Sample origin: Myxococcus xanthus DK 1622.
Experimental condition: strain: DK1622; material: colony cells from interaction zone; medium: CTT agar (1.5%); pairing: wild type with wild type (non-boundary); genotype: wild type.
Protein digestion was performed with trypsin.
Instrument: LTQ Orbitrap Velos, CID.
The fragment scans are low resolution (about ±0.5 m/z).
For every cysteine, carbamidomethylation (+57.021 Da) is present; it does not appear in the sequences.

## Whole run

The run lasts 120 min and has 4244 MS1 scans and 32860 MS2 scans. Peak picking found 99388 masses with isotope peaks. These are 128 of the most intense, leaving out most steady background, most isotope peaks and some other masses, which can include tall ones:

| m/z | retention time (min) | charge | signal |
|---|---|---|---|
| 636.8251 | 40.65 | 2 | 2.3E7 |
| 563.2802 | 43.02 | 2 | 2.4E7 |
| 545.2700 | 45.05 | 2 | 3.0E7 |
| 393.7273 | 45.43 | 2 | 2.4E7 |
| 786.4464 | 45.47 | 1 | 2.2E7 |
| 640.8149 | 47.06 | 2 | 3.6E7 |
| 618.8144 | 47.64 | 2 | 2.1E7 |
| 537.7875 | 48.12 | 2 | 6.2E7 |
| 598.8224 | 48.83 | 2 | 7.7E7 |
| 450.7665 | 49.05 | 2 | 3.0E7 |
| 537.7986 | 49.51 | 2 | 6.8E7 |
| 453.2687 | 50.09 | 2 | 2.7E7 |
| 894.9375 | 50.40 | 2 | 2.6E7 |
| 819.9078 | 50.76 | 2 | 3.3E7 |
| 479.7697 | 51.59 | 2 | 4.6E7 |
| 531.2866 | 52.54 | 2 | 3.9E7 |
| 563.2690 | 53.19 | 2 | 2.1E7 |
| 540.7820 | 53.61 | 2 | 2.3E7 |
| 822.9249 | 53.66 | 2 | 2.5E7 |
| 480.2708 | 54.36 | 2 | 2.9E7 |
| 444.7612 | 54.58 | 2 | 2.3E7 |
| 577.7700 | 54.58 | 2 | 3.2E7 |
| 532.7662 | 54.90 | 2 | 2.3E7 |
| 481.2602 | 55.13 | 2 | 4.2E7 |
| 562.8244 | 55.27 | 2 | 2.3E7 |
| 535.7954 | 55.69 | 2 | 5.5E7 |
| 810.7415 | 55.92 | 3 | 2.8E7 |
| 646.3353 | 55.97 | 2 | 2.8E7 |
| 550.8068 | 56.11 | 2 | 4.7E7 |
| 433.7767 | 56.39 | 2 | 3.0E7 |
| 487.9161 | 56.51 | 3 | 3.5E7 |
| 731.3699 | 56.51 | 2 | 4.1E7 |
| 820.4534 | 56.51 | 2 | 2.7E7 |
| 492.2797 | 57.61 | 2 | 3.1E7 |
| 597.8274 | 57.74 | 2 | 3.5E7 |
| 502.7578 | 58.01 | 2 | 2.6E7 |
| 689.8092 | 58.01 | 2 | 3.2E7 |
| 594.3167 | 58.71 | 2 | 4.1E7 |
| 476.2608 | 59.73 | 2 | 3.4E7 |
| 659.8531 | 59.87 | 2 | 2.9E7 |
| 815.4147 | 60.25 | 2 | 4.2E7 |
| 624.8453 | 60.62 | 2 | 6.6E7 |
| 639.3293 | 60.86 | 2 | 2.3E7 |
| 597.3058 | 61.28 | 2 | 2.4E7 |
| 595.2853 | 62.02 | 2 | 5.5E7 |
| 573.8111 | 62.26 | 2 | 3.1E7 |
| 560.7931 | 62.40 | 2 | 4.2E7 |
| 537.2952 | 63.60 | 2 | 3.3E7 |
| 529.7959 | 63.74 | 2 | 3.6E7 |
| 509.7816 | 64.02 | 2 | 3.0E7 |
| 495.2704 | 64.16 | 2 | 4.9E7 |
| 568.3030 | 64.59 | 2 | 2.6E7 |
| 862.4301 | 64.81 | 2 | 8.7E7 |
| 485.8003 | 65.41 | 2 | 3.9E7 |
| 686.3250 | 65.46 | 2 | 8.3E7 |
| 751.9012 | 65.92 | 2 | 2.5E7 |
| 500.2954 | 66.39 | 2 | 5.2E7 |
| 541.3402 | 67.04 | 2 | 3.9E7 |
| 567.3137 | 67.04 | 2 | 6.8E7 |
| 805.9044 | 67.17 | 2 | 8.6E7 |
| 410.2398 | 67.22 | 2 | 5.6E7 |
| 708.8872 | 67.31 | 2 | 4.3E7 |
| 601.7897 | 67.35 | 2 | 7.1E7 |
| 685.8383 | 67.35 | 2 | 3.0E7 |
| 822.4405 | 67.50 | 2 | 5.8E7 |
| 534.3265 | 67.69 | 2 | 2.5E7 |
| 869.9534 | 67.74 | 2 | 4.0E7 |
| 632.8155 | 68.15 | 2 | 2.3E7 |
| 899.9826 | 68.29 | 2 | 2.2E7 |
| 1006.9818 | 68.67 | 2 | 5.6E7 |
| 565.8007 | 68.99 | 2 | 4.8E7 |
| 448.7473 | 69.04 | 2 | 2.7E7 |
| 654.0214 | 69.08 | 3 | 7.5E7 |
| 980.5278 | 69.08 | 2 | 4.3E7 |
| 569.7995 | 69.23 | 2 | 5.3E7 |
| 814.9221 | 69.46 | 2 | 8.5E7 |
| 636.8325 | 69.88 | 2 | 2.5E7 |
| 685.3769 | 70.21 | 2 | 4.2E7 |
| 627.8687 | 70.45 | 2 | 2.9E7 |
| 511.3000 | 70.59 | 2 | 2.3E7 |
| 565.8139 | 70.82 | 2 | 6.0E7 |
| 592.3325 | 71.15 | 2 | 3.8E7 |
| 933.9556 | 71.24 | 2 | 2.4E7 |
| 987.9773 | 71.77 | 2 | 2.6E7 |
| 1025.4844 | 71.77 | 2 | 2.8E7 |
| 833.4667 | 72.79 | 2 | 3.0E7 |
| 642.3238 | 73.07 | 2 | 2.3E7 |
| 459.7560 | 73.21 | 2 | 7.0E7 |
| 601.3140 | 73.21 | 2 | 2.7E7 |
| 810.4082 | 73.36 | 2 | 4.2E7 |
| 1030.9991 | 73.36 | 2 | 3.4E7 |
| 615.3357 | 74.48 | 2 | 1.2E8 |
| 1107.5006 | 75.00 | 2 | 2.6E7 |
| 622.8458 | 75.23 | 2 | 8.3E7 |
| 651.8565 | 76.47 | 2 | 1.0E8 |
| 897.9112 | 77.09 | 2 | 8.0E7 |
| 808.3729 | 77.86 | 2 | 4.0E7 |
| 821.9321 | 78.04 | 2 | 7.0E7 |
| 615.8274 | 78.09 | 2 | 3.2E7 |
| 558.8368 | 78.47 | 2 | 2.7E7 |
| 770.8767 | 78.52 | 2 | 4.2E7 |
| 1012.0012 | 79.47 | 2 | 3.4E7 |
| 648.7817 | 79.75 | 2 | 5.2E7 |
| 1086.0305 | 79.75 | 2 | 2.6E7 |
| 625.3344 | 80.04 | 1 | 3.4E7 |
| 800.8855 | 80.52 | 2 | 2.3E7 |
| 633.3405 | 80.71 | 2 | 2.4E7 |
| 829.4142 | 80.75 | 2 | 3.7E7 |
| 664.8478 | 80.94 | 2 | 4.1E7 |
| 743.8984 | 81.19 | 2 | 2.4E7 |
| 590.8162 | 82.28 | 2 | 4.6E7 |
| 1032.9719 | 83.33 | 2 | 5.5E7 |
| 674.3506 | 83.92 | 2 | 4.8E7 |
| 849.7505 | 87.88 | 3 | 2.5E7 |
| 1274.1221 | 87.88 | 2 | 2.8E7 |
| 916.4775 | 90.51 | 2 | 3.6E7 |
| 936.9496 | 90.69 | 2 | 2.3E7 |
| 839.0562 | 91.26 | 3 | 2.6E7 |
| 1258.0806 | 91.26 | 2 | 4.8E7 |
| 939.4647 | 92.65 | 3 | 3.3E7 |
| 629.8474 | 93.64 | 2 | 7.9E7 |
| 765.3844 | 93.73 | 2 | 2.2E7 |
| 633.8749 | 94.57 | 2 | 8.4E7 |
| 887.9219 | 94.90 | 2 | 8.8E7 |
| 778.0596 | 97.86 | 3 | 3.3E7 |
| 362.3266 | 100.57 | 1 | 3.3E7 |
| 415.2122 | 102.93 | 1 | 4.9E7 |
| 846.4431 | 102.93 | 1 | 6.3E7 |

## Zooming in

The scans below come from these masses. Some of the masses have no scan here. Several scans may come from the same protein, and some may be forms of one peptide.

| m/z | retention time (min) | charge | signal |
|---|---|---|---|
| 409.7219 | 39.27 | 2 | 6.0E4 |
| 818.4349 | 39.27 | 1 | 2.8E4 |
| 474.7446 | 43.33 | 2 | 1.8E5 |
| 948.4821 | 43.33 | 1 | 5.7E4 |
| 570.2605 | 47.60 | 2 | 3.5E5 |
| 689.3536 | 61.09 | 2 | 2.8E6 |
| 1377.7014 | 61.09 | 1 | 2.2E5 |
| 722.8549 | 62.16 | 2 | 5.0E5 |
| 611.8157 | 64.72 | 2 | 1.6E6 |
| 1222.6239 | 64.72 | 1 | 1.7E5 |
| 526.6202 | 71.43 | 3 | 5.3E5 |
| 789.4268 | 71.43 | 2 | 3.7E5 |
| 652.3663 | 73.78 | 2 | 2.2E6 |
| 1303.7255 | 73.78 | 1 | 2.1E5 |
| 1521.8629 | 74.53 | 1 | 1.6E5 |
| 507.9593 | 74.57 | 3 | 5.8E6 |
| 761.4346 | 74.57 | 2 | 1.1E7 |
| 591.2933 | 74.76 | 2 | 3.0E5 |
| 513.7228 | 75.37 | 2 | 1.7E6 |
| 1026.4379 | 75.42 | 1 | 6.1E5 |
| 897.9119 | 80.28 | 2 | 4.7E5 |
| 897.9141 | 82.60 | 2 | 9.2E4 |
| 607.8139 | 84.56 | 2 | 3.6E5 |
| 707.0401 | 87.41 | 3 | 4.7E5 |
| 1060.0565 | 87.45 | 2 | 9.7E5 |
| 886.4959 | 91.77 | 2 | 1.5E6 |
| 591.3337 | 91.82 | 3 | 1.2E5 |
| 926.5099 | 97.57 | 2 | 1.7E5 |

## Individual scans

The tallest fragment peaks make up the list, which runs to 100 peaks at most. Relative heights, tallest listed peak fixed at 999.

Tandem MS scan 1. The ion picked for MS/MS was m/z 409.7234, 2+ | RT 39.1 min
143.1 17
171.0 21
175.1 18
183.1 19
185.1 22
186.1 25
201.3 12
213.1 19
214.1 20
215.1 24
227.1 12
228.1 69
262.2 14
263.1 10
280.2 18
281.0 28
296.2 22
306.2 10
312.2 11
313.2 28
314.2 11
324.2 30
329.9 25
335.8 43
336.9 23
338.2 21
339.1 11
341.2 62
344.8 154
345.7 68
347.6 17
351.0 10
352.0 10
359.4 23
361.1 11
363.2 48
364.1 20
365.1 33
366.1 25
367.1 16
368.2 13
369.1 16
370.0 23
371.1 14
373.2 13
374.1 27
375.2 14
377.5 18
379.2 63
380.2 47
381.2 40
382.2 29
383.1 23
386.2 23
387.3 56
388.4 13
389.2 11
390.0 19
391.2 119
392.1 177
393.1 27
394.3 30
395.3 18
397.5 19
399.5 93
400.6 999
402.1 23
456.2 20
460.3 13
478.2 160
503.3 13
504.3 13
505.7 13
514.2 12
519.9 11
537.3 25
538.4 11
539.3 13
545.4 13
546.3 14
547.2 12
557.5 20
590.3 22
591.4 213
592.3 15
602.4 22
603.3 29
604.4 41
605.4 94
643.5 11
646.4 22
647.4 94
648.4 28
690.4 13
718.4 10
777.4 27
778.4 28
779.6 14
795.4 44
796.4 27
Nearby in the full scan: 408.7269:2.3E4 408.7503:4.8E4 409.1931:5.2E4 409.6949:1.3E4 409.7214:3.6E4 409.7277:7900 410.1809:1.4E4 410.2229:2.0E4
Annotation: p-H2O++ = 400.6; y5 = 591.4; y4 = 478.2; b3 = 228.1; b4 = 341.2; y3 = 363.2; a4 = 313.2; b5 = 456.2; y5 iso1 = 592.3
Peptide call: AGVLDTSR
Conf.: almost certain, 99%
From: Malate dehydrogenase (mdh, Q6ZZC6)

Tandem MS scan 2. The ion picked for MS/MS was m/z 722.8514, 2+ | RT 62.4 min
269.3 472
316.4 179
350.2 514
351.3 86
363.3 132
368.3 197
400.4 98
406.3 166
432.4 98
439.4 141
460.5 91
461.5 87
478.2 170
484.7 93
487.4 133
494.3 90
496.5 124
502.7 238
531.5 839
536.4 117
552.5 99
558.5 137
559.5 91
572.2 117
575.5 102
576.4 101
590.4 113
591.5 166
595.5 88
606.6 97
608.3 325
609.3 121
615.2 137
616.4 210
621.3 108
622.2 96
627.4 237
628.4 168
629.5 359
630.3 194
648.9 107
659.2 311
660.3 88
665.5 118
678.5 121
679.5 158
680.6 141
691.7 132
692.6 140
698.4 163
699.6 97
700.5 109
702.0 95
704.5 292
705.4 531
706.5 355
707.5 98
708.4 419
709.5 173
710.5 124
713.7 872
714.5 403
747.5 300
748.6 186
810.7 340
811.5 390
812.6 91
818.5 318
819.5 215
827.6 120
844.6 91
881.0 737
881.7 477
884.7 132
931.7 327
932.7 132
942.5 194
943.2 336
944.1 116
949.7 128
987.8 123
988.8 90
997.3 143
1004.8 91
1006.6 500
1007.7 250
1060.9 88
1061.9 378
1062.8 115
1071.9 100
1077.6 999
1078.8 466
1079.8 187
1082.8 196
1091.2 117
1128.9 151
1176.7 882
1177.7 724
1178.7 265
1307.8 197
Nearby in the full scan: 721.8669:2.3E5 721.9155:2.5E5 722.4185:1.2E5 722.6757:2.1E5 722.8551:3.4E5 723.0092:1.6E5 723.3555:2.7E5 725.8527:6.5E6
Annotation: y11 = 1077.6; y12 = 1176.7; p-H2O++ = 713.7; y12 iso1 = 1177.7; b3-H2O = 350.2; y10 = 1006.6; b2 = 269.3; y11 iso1 = 1078.8; y8 = 818.5; y7 = 747.5; y10 iso1 = 1007.7; b6 = 627.4; y8 iso1 = 819.5; y13 = 1307.8; b3 = 368.3; y7 iso1 = 748.6; y4 or b5-H2O = 478.2; y5 = 591.5; b7 = 698.4; b4 = 439.4; y3 = 363.3; b7 iso1 = 699.6; b3-H2O iso1 = 351.3
Peptide call: HMVAGMAGVLDTSR
Conf.: almost certain, 99%
From: Malate dehydrogenase (mdh, Q6ZZC6)

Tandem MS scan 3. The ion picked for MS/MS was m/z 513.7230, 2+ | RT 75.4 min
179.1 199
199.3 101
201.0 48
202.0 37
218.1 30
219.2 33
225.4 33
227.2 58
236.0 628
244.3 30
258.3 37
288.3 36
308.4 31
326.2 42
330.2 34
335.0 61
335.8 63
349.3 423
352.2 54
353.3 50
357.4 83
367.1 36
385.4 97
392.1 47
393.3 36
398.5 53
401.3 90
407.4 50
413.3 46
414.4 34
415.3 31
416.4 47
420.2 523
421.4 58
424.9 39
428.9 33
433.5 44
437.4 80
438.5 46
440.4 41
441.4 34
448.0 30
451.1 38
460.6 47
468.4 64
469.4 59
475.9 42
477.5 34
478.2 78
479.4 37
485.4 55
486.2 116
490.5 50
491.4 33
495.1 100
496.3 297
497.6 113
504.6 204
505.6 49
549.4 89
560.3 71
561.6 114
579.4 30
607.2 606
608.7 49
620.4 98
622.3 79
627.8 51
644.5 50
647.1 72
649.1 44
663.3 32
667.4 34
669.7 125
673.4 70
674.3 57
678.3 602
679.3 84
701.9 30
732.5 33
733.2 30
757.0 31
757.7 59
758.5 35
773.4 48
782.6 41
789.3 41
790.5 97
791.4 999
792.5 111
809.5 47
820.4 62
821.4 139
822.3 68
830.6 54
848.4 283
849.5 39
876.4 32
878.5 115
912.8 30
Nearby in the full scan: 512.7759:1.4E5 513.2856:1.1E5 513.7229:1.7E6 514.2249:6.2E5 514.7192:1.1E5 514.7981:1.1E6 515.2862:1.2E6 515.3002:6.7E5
Annotation: b7 = 791.4; y2 = 236.0; b5 = 607.2; b6 = 678.3; y4 = 420.2; y3 = 349.3; b8 = 848.4; p-H2O++ = 504.6; y1 = 179.1; b7 iso1 = 792.5; y6 = 620.4; y5 = 549.4; b6 iso1 = 679.3; b4 = 478.2; y4 iso1 = 421.4; b7-H2O = 773.4; b8 iso1 = 849.5
Peptide call: CFVAEALGC
Conf.: almost certain, 99%
From: Malate dehydrogenase (mdh, Q6ZZC6)

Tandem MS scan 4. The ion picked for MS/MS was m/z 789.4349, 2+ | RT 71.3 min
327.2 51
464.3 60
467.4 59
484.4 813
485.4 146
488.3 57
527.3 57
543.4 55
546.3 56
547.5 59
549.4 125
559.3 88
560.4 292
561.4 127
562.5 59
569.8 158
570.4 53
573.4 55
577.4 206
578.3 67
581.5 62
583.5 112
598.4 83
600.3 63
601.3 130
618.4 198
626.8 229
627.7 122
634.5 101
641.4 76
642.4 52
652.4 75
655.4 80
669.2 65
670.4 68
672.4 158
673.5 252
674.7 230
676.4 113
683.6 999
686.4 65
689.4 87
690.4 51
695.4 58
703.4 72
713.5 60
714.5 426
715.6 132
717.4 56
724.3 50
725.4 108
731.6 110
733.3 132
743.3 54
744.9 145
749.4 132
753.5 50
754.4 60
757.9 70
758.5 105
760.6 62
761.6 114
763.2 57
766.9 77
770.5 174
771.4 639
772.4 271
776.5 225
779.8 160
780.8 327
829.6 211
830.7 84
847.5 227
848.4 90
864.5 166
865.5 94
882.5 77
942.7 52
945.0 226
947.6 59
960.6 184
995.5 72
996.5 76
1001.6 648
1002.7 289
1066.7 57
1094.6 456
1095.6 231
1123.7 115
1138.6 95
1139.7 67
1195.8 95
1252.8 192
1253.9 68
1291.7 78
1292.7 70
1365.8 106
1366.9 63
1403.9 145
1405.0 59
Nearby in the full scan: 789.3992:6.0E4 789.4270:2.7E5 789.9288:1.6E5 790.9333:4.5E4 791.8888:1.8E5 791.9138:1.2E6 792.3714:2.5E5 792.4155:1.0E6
Annotation: y13++ = 683.6; y4 = 484.4; y9 = 1001.6; b11 = 1094.6; y6 = 714.5; p-H2O++ = 780.8; y9 iso1 = 1002.7; b11 iso1 = 1095.6; y7 = 829.6; b6 = 577.4; y12 = 1252.8; b9 = 864.5; y10++ = 569.8; y4 iso1 = 485.4; b14 = 1403.9; y6 iso1 = 715.6; y14++ = 733.3; b8 = 749.4; a6 = 549.4; y5 = 583.5; b8-H2O = 731.6; y13 = 1365.8; b7 = 634.5; y10 = 1138.6; y11 = 1195.8; b9 iso1 = 865.5; y7 iso1 = 830.7; y11++ = 598.4; b10 = 995.5; y12 iso1 = 1253.9; b6 iso1 = 578.3; y10 iso1 = 1139.7; y13 iso1 = 1366.9; y4-NH3 = 467.4; b14 iso1 = 1405.0
Peptide call: LVLGGHGDDMVPLVR
Conf.: almost certain, 99%
From: Malate dehydrogenase (mdh, Q6ZZC6)

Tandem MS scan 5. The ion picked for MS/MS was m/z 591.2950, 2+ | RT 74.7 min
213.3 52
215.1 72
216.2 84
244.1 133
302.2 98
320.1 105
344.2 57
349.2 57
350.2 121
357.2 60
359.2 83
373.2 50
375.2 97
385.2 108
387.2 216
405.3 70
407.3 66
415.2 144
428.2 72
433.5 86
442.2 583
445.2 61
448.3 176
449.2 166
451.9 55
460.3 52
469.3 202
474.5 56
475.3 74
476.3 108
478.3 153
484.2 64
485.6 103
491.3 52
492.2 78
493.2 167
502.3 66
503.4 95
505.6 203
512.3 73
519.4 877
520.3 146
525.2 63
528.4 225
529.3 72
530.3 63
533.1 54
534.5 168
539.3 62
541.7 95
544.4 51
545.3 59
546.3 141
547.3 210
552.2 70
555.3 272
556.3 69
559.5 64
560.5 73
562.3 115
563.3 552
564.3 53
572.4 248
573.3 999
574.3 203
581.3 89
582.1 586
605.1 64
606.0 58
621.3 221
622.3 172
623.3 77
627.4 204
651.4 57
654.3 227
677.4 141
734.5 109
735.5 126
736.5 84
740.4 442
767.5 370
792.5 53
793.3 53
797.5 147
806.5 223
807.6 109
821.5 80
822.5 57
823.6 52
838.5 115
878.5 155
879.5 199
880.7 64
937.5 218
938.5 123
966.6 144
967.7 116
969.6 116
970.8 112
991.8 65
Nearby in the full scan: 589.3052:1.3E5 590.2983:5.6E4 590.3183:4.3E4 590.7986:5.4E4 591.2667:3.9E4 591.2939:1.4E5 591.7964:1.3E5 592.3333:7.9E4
Annotation: p-H2O++ = 582.1; y5 = 442.2; b7 = 740.4; y8 = 767.5; y6 = 555.3; y7 = 654.3; b5 = 528.4; a4 = 387.2; b6 = 627.4; b8 = 797.5; b4 = 415.2; y9 = 838.5; y4 = 385.2; b2 = 215.1; b5 iso1 = 529.3; y6 iso1 = 556.3; b3 = 344.2
Peptide call: DVEALVLGGHGD
Conf.: almost certain, 99%
From: Malate dehydrogenase (mdh, Q6ZZC6)

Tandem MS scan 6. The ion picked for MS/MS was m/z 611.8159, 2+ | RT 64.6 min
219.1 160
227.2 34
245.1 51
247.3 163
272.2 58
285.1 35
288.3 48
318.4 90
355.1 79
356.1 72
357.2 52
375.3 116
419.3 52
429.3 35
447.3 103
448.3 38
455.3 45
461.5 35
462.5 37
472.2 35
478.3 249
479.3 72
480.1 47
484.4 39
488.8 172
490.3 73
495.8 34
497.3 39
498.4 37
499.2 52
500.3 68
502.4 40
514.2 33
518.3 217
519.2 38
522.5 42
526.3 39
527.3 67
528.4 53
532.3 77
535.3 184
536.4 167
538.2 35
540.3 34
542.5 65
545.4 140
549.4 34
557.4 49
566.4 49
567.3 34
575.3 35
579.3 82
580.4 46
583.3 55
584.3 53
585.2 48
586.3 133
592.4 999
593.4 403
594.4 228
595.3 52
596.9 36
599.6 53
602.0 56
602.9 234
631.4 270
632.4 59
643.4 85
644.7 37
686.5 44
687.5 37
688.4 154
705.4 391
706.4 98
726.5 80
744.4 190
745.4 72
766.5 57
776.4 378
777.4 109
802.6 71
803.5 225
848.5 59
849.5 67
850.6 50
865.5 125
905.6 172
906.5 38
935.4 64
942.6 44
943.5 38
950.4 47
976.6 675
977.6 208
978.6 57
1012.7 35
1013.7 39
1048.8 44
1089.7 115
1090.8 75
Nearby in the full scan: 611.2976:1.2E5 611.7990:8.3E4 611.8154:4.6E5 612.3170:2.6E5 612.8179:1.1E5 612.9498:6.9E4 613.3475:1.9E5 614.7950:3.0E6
Annotation: y5 = 592.4; y9 = 976.6; y5 iso1 = 593.4; y6 = 705.4; y7 = 776.4; b6 = 631.4; p-H2O++ = 602.9; b5 = 518.3; y9 iso1 = 977.6; y4 = 535.3; y8 = 905.6; y9++ = 488.8; b2 = 247.3; a2 = 219.1; b7 = 688.4; y3 = 375.3; y7 iso1 = 777.4; b4 = 447.3; y6 iso1 = 706.4; b3 = 318.4; b5-H2O = 500.3; b9 = 935.4; b6 iso1 = 632.4; b8 = 848.5; a4 = 419.3; y2 = 288.3; b4 iso1 = 448.3; y8 iso1 = 906.5; b5 iso1 = 519.2; y5-NH3 = 575.3; b4-H2O = 429.3
Peptide call: FVAEALGCSIR
Conf.: almost certain, 99%
From: Malate dehydrogenase (mdh, Q6ZZC6)

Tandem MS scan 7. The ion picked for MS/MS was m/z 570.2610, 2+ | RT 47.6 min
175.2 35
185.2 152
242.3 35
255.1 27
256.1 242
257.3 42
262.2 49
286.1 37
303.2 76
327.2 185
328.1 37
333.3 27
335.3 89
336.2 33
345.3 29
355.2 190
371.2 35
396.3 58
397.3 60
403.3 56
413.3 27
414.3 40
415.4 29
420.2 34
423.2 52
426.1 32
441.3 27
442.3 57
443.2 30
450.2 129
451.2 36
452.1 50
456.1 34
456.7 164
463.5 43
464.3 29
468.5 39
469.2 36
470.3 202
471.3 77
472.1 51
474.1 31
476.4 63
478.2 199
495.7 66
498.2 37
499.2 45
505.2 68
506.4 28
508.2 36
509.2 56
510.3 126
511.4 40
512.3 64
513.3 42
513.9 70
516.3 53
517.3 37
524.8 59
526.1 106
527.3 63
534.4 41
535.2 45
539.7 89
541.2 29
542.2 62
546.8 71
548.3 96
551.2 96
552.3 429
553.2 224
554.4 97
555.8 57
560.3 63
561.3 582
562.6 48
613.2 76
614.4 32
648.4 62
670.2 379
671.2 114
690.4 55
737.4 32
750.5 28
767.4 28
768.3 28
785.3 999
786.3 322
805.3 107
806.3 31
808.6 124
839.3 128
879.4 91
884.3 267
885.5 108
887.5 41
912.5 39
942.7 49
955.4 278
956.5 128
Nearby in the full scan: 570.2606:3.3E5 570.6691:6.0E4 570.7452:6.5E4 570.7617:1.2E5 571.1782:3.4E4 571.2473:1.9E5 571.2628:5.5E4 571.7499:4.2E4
Annotation: y6 = 785.3; p-H2O++ = 561.3; y5 = 670.2; y6 iso1 = 786.3; y8 = 955.4; y7 = 884.3; b3 = 256.1; b5 = 470.3; y8++ = 478.2; b4 = 355.2; a4 = 327.2; b2 = 185.2; y3 = 450.2; y8 iso1 = 956.5; y5 iso1 = 671.2; y7 iso1 = 885.5; b8 = 805.3; y2 = 335.3; b5 iso1 = 471.3; y4 = 613.2; b6-H2O = 509.2; b7 = 690.4; y3 iso1 = 451.2; y1 = 175.2; y4 iso1 = 614.4; b8 iso1 = 806.3
Peptide call: LAAVDGYDCR
Conf.: almost certain, 99%
From: Malate dehydrogenase (mdh, Q6ZZC6)

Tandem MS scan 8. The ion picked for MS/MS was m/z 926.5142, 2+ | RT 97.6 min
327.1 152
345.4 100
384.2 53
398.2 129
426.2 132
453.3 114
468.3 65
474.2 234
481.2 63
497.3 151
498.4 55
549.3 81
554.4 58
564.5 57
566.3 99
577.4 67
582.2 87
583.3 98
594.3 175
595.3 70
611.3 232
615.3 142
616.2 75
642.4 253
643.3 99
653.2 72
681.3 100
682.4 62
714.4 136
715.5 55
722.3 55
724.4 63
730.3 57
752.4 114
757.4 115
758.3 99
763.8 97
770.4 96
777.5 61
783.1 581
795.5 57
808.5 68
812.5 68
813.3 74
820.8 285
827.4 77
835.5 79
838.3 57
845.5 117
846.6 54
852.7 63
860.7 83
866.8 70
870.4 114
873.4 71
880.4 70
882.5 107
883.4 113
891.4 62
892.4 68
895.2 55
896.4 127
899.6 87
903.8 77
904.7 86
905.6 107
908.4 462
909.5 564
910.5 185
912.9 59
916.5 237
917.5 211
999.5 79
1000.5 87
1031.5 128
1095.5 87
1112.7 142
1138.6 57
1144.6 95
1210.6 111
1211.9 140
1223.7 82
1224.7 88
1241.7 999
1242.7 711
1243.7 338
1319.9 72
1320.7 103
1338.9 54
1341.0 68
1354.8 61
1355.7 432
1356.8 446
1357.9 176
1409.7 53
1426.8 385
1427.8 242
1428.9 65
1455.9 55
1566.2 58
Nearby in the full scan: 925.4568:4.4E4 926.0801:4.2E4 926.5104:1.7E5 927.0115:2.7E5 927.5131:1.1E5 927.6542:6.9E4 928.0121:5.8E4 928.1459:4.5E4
Annotation: y11 = 1241.7; y11 iso1 = 1242.7; y12 = 1355.7; y13 = 1426.8; y13 iso1 = 1427.8; y8 = 916.5; b6 = 611.3; b6-NH3 = 594.3; b3 = 327.1; b5 = 497.3; y5 = 615.3; y6 = 714.4; b4 = 426.2; a4 = 398.2; y9 = 1031.5; y7 = 845.5; a6 = 583.3; y10 = 1144.6; y7-H2O = 827.4; y5 iso1 = 616.2; b6-NH3 iso1 = 595.3; y4 = 468.3; b11 = 1138.6; b5 iso1 = 498.4; y6 iso1 = 715.5; y7 iso1 = 846.6; y13-NH3 = 1409.7
Peptide call: VINVANPLDAMVFALHK
Conf.: almost certain, 99%
From: Malate dehydrogenase (mdh, Q6ZZC6)

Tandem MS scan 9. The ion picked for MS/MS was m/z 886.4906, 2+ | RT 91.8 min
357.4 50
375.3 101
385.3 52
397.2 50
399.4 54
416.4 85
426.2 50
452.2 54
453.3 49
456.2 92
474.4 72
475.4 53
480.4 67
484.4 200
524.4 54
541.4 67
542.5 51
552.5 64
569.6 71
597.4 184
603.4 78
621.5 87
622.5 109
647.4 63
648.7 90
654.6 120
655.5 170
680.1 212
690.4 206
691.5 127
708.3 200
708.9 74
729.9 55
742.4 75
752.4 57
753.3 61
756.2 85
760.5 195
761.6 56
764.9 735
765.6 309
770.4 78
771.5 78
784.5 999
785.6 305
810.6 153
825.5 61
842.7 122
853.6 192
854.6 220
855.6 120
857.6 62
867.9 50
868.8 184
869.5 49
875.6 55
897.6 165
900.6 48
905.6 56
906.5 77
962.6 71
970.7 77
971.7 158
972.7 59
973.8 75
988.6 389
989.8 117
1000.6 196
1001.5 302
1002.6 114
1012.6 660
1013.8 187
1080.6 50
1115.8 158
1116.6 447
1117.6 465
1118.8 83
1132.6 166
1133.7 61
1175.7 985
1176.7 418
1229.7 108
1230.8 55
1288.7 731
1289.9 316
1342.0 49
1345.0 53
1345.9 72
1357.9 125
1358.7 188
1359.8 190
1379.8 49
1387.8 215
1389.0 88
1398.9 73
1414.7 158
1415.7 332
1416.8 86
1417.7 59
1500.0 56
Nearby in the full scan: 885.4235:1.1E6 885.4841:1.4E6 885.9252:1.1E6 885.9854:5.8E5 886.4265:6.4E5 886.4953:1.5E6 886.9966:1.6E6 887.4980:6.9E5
Annotation: y8 = 784.5; y11 = 1175.7; y12 = 1288.7; y10 = 1012.6; y11 iso1 = 1176.7; b9 = 988.6; y12 iso1 = 1289.9; y8 iso1 = 785.6; y13 = 1387.8; b5 = 484.4; b7 = 760.5; y10 iso1 = 1013.8; b6 = 597.4; y9 = 897.6; y4 = 416.4; b9-H2O = 970.7; b7-H2O = 742.4; b8-H2O = 857.6; b7 iso1 = 761.6; b8 = 875.6; y4-NH3 = 399.4; b4 = 385.3
Peptide call: LGDVVLYDIPAAEGLVK
Conf.: highly likely, 90%
From: Malate dehydrogenase (mdh, Q6ZZC6)

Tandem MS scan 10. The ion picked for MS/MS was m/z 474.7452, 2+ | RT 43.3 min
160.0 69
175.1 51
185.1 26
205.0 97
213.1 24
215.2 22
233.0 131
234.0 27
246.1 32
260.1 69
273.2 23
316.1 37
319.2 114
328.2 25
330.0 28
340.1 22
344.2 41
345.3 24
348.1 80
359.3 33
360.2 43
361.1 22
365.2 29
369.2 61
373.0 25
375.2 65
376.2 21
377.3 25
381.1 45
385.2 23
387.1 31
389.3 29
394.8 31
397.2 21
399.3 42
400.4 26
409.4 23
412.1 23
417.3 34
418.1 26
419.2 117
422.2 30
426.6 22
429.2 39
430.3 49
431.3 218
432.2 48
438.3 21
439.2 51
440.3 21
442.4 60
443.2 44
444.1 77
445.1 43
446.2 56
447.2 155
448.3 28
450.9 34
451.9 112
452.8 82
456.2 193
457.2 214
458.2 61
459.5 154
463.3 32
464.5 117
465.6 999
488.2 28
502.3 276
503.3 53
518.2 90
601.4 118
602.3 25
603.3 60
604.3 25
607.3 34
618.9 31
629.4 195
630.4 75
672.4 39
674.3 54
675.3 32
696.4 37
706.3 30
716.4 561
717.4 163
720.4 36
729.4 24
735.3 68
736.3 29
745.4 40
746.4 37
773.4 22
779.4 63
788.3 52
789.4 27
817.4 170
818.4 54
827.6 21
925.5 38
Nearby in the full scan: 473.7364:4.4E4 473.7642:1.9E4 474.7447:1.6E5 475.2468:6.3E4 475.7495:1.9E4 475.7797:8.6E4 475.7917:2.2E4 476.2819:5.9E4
Annotation: p-H2O++ = 465.6; y7 = 716.4; y5 = 502.3; y4 = 431.3; y8 = 817.4; y7 iso1 = 717.4; b4 = 447.2; b2 = 233.0; y6 = 601.4; a4 = 419.2; a2 = 205.0; b5 = 518.2; b3 = 348.1; y2 = 260.1; y8 iso1 = 818.4; y5 iso1 = 503.3; y4 iso1 = 432.2; b4-H2O = 429.2; b4 iso1 = 448.3; b3-H2O = 330.0; y6 iso1 = 602.3
Peptide call: MTDVAGNIK
Conf.: almost certain, 99%
From: Malate dehydrogenase (mdh, Q6ZZC6)

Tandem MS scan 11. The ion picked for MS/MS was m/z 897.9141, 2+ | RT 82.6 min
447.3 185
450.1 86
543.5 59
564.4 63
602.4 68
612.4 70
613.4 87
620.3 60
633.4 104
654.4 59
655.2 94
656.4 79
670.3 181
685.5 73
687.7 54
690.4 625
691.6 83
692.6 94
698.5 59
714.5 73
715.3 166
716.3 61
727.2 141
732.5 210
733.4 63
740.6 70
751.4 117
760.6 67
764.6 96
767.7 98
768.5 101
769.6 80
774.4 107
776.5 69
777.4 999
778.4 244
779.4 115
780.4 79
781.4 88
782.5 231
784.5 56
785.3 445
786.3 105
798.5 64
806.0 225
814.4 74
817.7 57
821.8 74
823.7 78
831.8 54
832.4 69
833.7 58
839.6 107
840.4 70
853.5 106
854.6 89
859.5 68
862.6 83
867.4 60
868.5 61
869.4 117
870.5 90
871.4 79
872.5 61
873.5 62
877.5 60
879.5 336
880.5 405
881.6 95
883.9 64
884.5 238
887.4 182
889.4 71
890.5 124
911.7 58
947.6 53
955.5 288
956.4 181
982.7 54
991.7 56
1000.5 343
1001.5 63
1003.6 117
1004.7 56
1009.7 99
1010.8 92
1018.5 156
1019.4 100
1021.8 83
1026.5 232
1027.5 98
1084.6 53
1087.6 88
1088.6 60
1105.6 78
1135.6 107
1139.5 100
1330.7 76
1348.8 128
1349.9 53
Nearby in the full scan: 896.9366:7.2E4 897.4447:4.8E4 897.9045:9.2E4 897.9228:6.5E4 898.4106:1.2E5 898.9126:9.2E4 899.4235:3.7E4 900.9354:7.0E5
Compared with scan 7, this peptide measures about 655.31 Da heavier. Recurring here: that scan's y3, y4, y5, y6, y7 and y8. Moved by the same mass, divided by the ion's charge: that scan's b3 to 911.7 (b9 here), y8++ to 806.0 (y14++ here).
Annotation: y6 = 785.3; y8 = 955.5; y7 = 884.5; y9 = 1026.5; y14++ = 806.0; y5 = 670.3; y8 iso1 = 956.4; b7-H2O = 751.4; y6 iso1 = 786.3; y10 = 1139.5; y9 iso1 = 1027.5; y4 = 613.4; y3 = 450.1; y15++ = 862.6; b6 = 656.4; y7-NH3 = 867.4; b9 = 911.7
Peptide call: ALDIN[Deamidated]QLAAVDGYDCR
Conf.: about even, 50%
Alternative assignments: ALDINQ[Deamidated]LAAVDGYDCR (about even, 45%)
The peaks do not settle the modification site.
From: Malate dehydrogenase (mdh, Q6ZZC6)

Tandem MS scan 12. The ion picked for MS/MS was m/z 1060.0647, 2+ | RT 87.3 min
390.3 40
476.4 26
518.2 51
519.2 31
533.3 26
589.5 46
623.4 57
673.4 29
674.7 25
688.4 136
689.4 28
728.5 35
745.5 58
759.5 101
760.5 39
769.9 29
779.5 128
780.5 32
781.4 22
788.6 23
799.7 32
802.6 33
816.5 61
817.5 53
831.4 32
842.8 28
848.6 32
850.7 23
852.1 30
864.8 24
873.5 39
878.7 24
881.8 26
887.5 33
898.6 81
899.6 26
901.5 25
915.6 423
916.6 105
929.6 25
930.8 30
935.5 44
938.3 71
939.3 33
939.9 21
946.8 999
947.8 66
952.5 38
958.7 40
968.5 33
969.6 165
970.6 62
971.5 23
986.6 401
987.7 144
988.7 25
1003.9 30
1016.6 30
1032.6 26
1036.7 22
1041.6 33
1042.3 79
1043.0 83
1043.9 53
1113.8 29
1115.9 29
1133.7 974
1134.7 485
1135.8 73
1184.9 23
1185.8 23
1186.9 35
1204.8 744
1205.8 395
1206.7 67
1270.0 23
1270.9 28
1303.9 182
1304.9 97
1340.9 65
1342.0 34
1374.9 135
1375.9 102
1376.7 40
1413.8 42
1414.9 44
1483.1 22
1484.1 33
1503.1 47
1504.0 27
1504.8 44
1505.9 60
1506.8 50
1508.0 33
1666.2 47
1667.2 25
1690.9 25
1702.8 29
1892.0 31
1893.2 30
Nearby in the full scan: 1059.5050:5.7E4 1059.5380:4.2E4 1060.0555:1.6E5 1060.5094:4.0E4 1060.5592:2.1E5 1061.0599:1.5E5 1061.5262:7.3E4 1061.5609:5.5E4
Annotation: y18++ = 946.8; y11 = 1133.7; y12 = 1204.8; y11 iso1 = 1134.7; b8 = 915.6; b9 = 986.6; y12 iso1 = 1205.8; y13 = 1303.9; b9-NH3 = 969.6; b9 iso1 = 987.7; y14++ = 688.4; y14 = 1374.9; y7 = 779.5; b8 iso1 = 916.6; y14 iso1 = 1375.9; y13 iso1 = 1304.9; b8-NH3 = 898.6; b13 = 1340.9; b9-NH3 iso1 = 970.6; b7 = 816.5; b6 = 745.5; y5 = 623.4; a5 = 589.5; y9 = 935.5; a9 = 958.7; b6-NH3 = 728.5; b13 iso1 = 1342.0; a8 = 887.5; y7 iso1 = 780.5; y18 = 1892.0; y18 iso1 = 1893.2; b8-NH3 iso1 = 899.6; y4 = 476.4; y8 = 878.7; y10 = 1036.7
Peptide call: NIPEYQAVAPTGVGVFDTLK
Conf.: almost certain, 99%
From: Mutual gliding-motility protein MglA (mglA, Q1DB04)

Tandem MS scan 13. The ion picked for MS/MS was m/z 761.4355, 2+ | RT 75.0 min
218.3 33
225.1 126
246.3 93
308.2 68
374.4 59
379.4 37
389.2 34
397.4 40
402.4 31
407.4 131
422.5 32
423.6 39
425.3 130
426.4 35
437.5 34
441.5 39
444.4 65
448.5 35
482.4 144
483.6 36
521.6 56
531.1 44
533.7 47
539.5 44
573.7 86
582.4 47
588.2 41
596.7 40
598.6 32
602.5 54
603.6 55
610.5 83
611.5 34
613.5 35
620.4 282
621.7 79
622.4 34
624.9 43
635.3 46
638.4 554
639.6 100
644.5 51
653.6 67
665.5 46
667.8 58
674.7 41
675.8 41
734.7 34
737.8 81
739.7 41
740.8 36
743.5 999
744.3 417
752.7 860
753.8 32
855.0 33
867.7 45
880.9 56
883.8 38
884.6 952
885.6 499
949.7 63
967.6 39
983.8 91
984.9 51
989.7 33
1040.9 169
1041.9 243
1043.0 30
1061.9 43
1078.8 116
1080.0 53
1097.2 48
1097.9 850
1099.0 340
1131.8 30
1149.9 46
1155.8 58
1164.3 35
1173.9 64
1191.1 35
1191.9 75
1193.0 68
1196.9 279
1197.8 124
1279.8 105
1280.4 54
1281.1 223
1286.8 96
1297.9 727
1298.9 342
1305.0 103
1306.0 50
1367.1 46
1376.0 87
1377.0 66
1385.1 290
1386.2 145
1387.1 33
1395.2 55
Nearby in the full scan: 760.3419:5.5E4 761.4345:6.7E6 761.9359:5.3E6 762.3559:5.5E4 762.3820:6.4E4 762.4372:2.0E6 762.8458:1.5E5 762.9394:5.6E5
Annotation: y8 = 884.6; p-H2O++ = 752.7; y11 = 1097.9; y13 = 1297.9; b7 = 638.4; y8 iso1 = 885.6; y13 iso1 = 1298.9; y11 iso1 = 1099.0; y14 = 1385.1; b7-H2O = 620.4; y12 = 1196.9; y10 = 1040.9; y14 iso1 = 1386.2; b5 = 482.4; b4-H2O = 407.4; b4 = 425.3; b2 = 225.1; y12 iso1 = 1197.8; b11 = 1078.8; y13-H2O = 1279.8; b13 = 1305.0; b13-H2O = 1286.8; y9 = 983.8; b14 = 1376.0; y5 = 573.7; a7 = 610.5; b12 = 1191.9; b12 iso1 = 1193.0; b3-H2O = 308.2; b14 iso1 = 1377.0; y4 = 444.4; b10 = 949.7; b11 iso1 = 1080.0; y9 iso1 = 984.9; b13 iso1 = 1306.0; y8-NH3 = 867.7; b6 = 539.5; y6 = 674.7; a4 = 397.4; y2 = 218.3
Peptide call: HSTVGGVPLTELIAK
Conf.: almost certain, 99%
From: Malate dehydrogenase (mdh, Q6ZZC6)

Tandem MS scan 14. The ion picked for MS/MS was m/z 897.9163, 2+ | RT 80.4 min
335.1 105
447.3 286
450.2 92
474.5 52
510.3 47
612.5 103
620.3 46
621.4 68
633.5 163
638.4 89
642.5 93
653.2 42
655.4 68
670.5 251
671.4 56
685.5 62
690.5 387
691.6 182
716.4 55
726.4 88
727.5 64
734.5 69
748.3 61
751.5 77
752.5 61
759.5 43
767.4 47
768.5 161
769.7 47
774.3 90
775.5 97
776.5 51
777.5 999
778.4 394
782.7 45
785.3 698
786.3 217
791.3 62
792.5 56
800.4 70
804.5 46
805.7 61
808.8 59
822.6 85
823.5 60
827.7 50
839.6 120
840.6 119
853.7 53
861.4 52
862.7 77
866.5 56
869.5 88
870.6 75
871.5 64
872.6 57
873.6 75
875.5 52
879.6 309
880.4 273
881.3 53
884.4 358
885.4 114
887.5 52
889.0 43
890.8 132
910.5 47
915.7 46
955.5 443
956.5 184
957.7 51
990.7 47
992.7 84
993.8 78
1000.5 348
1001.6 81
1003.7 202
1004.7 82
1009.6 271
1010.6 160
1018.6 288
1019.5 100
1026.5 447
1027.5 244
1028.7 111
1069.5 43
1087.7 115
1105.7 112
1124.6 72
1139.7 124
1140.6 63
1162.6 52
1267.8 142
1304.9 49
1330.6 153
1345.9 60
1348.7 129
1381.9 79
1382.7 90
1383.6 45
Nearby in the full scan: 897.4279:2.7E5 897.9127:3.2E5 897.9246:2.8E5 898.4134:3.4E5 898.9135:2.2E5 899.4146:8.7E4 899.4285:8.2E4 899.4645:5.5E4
Against scan 7, this peptide measures about 655.31 Da heavier. Shared peaks include that scan's y2, y3, y5, y6, y7 and y8. Shifted by that mass: that scan's b2 to 840.6 (b8 here).
Annotation: y6 = 785.3; y9 = 1026.5; y8 = 955.5; y7 = 884.4; y5 = 670.5; y9 iso1 = 1027.5; y6 iso1 = 786.3; y8 iso1 = 956.5; y11 = 1267.8; y10 = 1139.7; b8 = 840.6; y7 iso1 = 885.4; y2 = 335.1; y3 = 450.2; y12 = 1382.7; b6-H2O = 638.4; b8-H2O = 822.6; b10-H2O = 992.7; b7-H2O = 751.5; y10 iso1 = 1140.6; y7-H2O = 866.5; y5 iso1 = 671.4; y6-H2O = 767.4; b5-H2O = 510.3; y12 iso1 = 1383.6; p-H2O++ = 889.0
Peptide call: ALDIN[Deamidated]QLAAVDGYDCR
Conf.: more likely than not, 70%
Alternative assignments: ALDINQLAAVDGYDCR at M+1 (less likely, 20%); ALDINQ[Deamidated]LAAVDGYDCR (less likely, 10%)
From: Malate dehydrogenase (mdh, Q6ZZC6)

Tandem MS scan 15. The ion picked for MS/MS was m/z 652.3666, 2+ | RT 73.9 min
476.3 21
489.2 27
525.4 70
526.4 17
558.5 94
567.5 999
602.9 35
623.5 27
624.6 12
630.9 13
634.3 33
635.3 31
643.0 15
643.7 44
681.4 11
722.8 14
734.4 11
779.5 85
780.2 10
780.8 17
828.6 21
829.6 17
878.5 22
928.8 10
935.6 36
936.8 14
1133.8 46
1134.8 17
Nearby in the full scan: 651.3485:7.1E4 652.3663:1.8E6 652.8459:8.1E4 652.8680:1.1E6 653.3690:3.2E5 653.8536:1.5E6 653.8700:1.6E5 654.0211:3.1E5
Against scan 12, the neutral mass is about 815.40 Da lighter. The peaks in common include that scan's y4, y5, y7, y8, y9 and y11. Moved by the same mass: scan 12's b13 to 525.4 (b6 here).
Annotation: y11++ = 567.5; y11-H2O++ = 558.5; y7 = 779.5; b6 = 525.4; y11 = 1133.8; p-H2O++ = 643.7; y9 = 935.6; y12++ = 602.9; y5 = 623.5; y8 = 878.5; y4 = 476.3; b9 = 828.6; y11 iso1 = 1134.8; b6 iso1 = 526.4; y9 iso1 = 936.8; y5 iso1 = 624.6; b8 = 681.4
Peptide call: VAPTGVGVFDTLK
Conf.: almost certain, 99%
From: Mutual gliding-motility protein MglA (mglA, Q1DB04)

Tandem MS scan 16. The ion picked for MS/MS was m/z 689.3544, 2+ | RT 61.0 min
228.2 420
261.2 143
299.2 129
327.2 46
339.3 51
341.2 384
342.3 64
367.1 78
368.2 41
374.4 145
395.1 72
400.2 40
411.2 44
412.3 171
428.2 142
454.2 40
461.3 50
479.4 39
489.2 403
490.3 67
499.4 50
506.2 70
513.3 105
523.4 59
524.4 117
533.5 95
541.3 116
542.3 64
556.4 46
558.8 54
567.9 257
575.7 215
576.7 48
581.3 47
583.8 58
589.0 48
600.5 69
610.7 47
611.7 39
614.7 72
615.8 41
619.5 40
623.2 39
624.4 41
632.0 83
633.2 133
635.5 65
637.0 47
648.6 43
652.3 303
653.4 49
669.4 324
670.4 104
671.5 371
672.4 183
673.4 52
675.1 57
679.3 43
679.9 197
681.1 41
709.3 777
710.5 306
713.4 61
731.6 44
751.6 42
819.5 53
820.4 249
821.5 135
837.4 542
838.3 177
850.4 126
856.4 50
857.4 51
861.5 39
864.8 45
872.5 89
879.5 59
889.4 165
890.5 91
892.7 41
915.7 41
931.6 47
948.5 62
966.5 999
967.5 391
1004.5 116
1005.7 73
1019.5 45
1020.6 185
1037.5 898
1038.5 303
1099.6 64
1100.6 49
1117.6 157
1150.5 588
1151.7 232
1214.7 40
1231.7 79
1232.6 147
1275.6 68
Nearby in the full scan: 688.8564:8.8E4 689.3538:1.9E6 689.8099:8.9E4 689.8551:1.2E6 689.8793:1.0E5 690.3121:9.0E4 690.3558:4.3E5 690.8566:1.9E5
Annotation: y8 = 966.5; y9 = 1037.5; y6 = 709.3; y10 = 1150.5; y7 = 837.4; b2 = 228.2; y4 = 489.2; y8 iso1 = 967.5; b3 = 341.2; b6 = 669.4; y5 = 652.3; y9 iso1 = 1038.5; y7-NH3 = 820.4; y10++ = 575.7; y7 iso1 = 838.3; b4 = 412.3; b8 = 889.4; b10 = 1117.6; y3 = 374.4; y2 = 261.2; y7-NH3 iso1 = 821.5; b5 = 541.3; b9 = 1004.5; a5 = 513.3; b6 iso1 = 670.4; b8 iso1 = 890.5; b11 = 1231.7; b9 iso1 = 1005.7; y4 iso1 = 490.3; y8-H2O = 948.5; b5-H2O = 523.4; y7-H2O = 819.5; y5 iso1 = 653.4; y9-H2O = 1019.5; a8 = 861.5
Peptide call: INLAEQGYDLNK
Conf.: almost certain, 99%
From: Mutual gliding-motility protein MglA (mglA, Q1DB04)

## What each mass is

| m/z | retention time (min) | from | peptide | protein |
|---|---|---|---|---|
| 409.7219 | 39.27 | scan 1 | AGVLDTSR | mdh |
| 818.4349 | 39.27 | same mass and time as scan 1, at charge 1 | AGVLDTSR | mdh |
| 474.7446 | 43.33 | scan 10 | MTDVAGNIK | mdh |
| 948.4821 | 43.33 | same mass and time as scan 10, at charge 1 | MTDVAGNIK | mdh |
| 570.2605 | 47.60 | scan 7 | LAAVDGYDCR | mdh |
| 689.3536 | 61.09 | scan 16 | INLAEQGYDLNK | mglA |
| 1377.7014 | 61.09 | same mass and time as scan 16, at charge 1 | INLAEQGYDLNK | mglA |
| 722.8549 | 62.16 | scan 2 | HMVAGMAGVLDTSR | mdh |
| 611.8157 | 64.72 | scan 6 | FVAEALGCSIR | mdh |
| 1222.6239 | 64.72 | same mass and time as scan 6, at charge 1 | FVAEALGCSIR | mdh |
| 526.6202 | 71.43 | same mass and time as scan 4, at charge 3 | LVLGGHGDDMVPLVR | mdh |
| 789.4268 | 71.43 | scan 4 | LVLGGHGDDMVPLVR | mdh |
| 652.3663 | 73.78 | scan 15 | VAPTGVGVFDTLK | mglA |
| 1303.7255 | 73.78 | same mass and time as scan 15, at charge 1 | VAPTGVGVFDTLK | mglA |
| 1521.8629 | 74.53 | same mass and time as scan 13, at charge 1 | HSTVGGVPLTELIAK | mdh |
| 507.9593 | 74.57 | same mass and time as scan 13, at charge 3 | HSTVGGVPLTELIAK | mdh |
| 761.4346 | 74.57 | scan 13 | HSTVGGVPLTELIAK | mdh |
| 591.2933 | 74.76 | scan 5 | DVEALVLGGHGD | mdh |
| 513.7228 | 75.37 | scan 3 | CFVAEALGC | mdh |
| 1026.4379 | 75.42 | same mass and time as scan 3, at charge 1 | CFVAEALGC | mdh |
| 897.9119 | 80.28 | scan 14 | ALDIN[Deamidated]QLAAVDGYDCR (modification uncertain) | mdh |
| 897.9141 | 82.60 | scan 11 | ALDIN[Deamidated]QLAAVDGYDCR (site uncertain) | mdh |
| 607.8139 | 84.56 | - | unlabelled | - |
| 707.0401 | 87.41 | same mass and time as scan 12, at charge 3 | NIPEYQAVAPTGVGVFDTLK | mglA |
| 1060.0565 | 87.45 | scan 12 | NIPEYQAVAPTGVGVFDTLK | mglA |
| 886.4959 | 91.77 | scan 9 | LGDVVLYDIPAAEGLVK | mdh |
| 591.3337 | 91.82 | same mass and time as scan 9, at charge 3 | LGDVVLYDIPAAEGLVK | mdh |
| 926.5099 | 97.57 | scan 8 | VINVANPLDAMVFALHK | mdh |

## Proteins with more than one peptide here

- Scans 1, 2, 3, 4, 5, 6, 7, 8, 9, 10, 11, 13 and 14: 12 peptides of Malate dehydrogenase (mdh, Q6ZZC6). These scans cover residues 30-46, 49-64, 105-113, 121-137, 144-157 and 160-205 of its 314 residues.
- Scans 12, 15 and 16: 3 peptides of Mutual gliding-motility protein MglA (mglA, Q1DB04). These scans cover residues 122-133 and 162-181 of its 195 residues.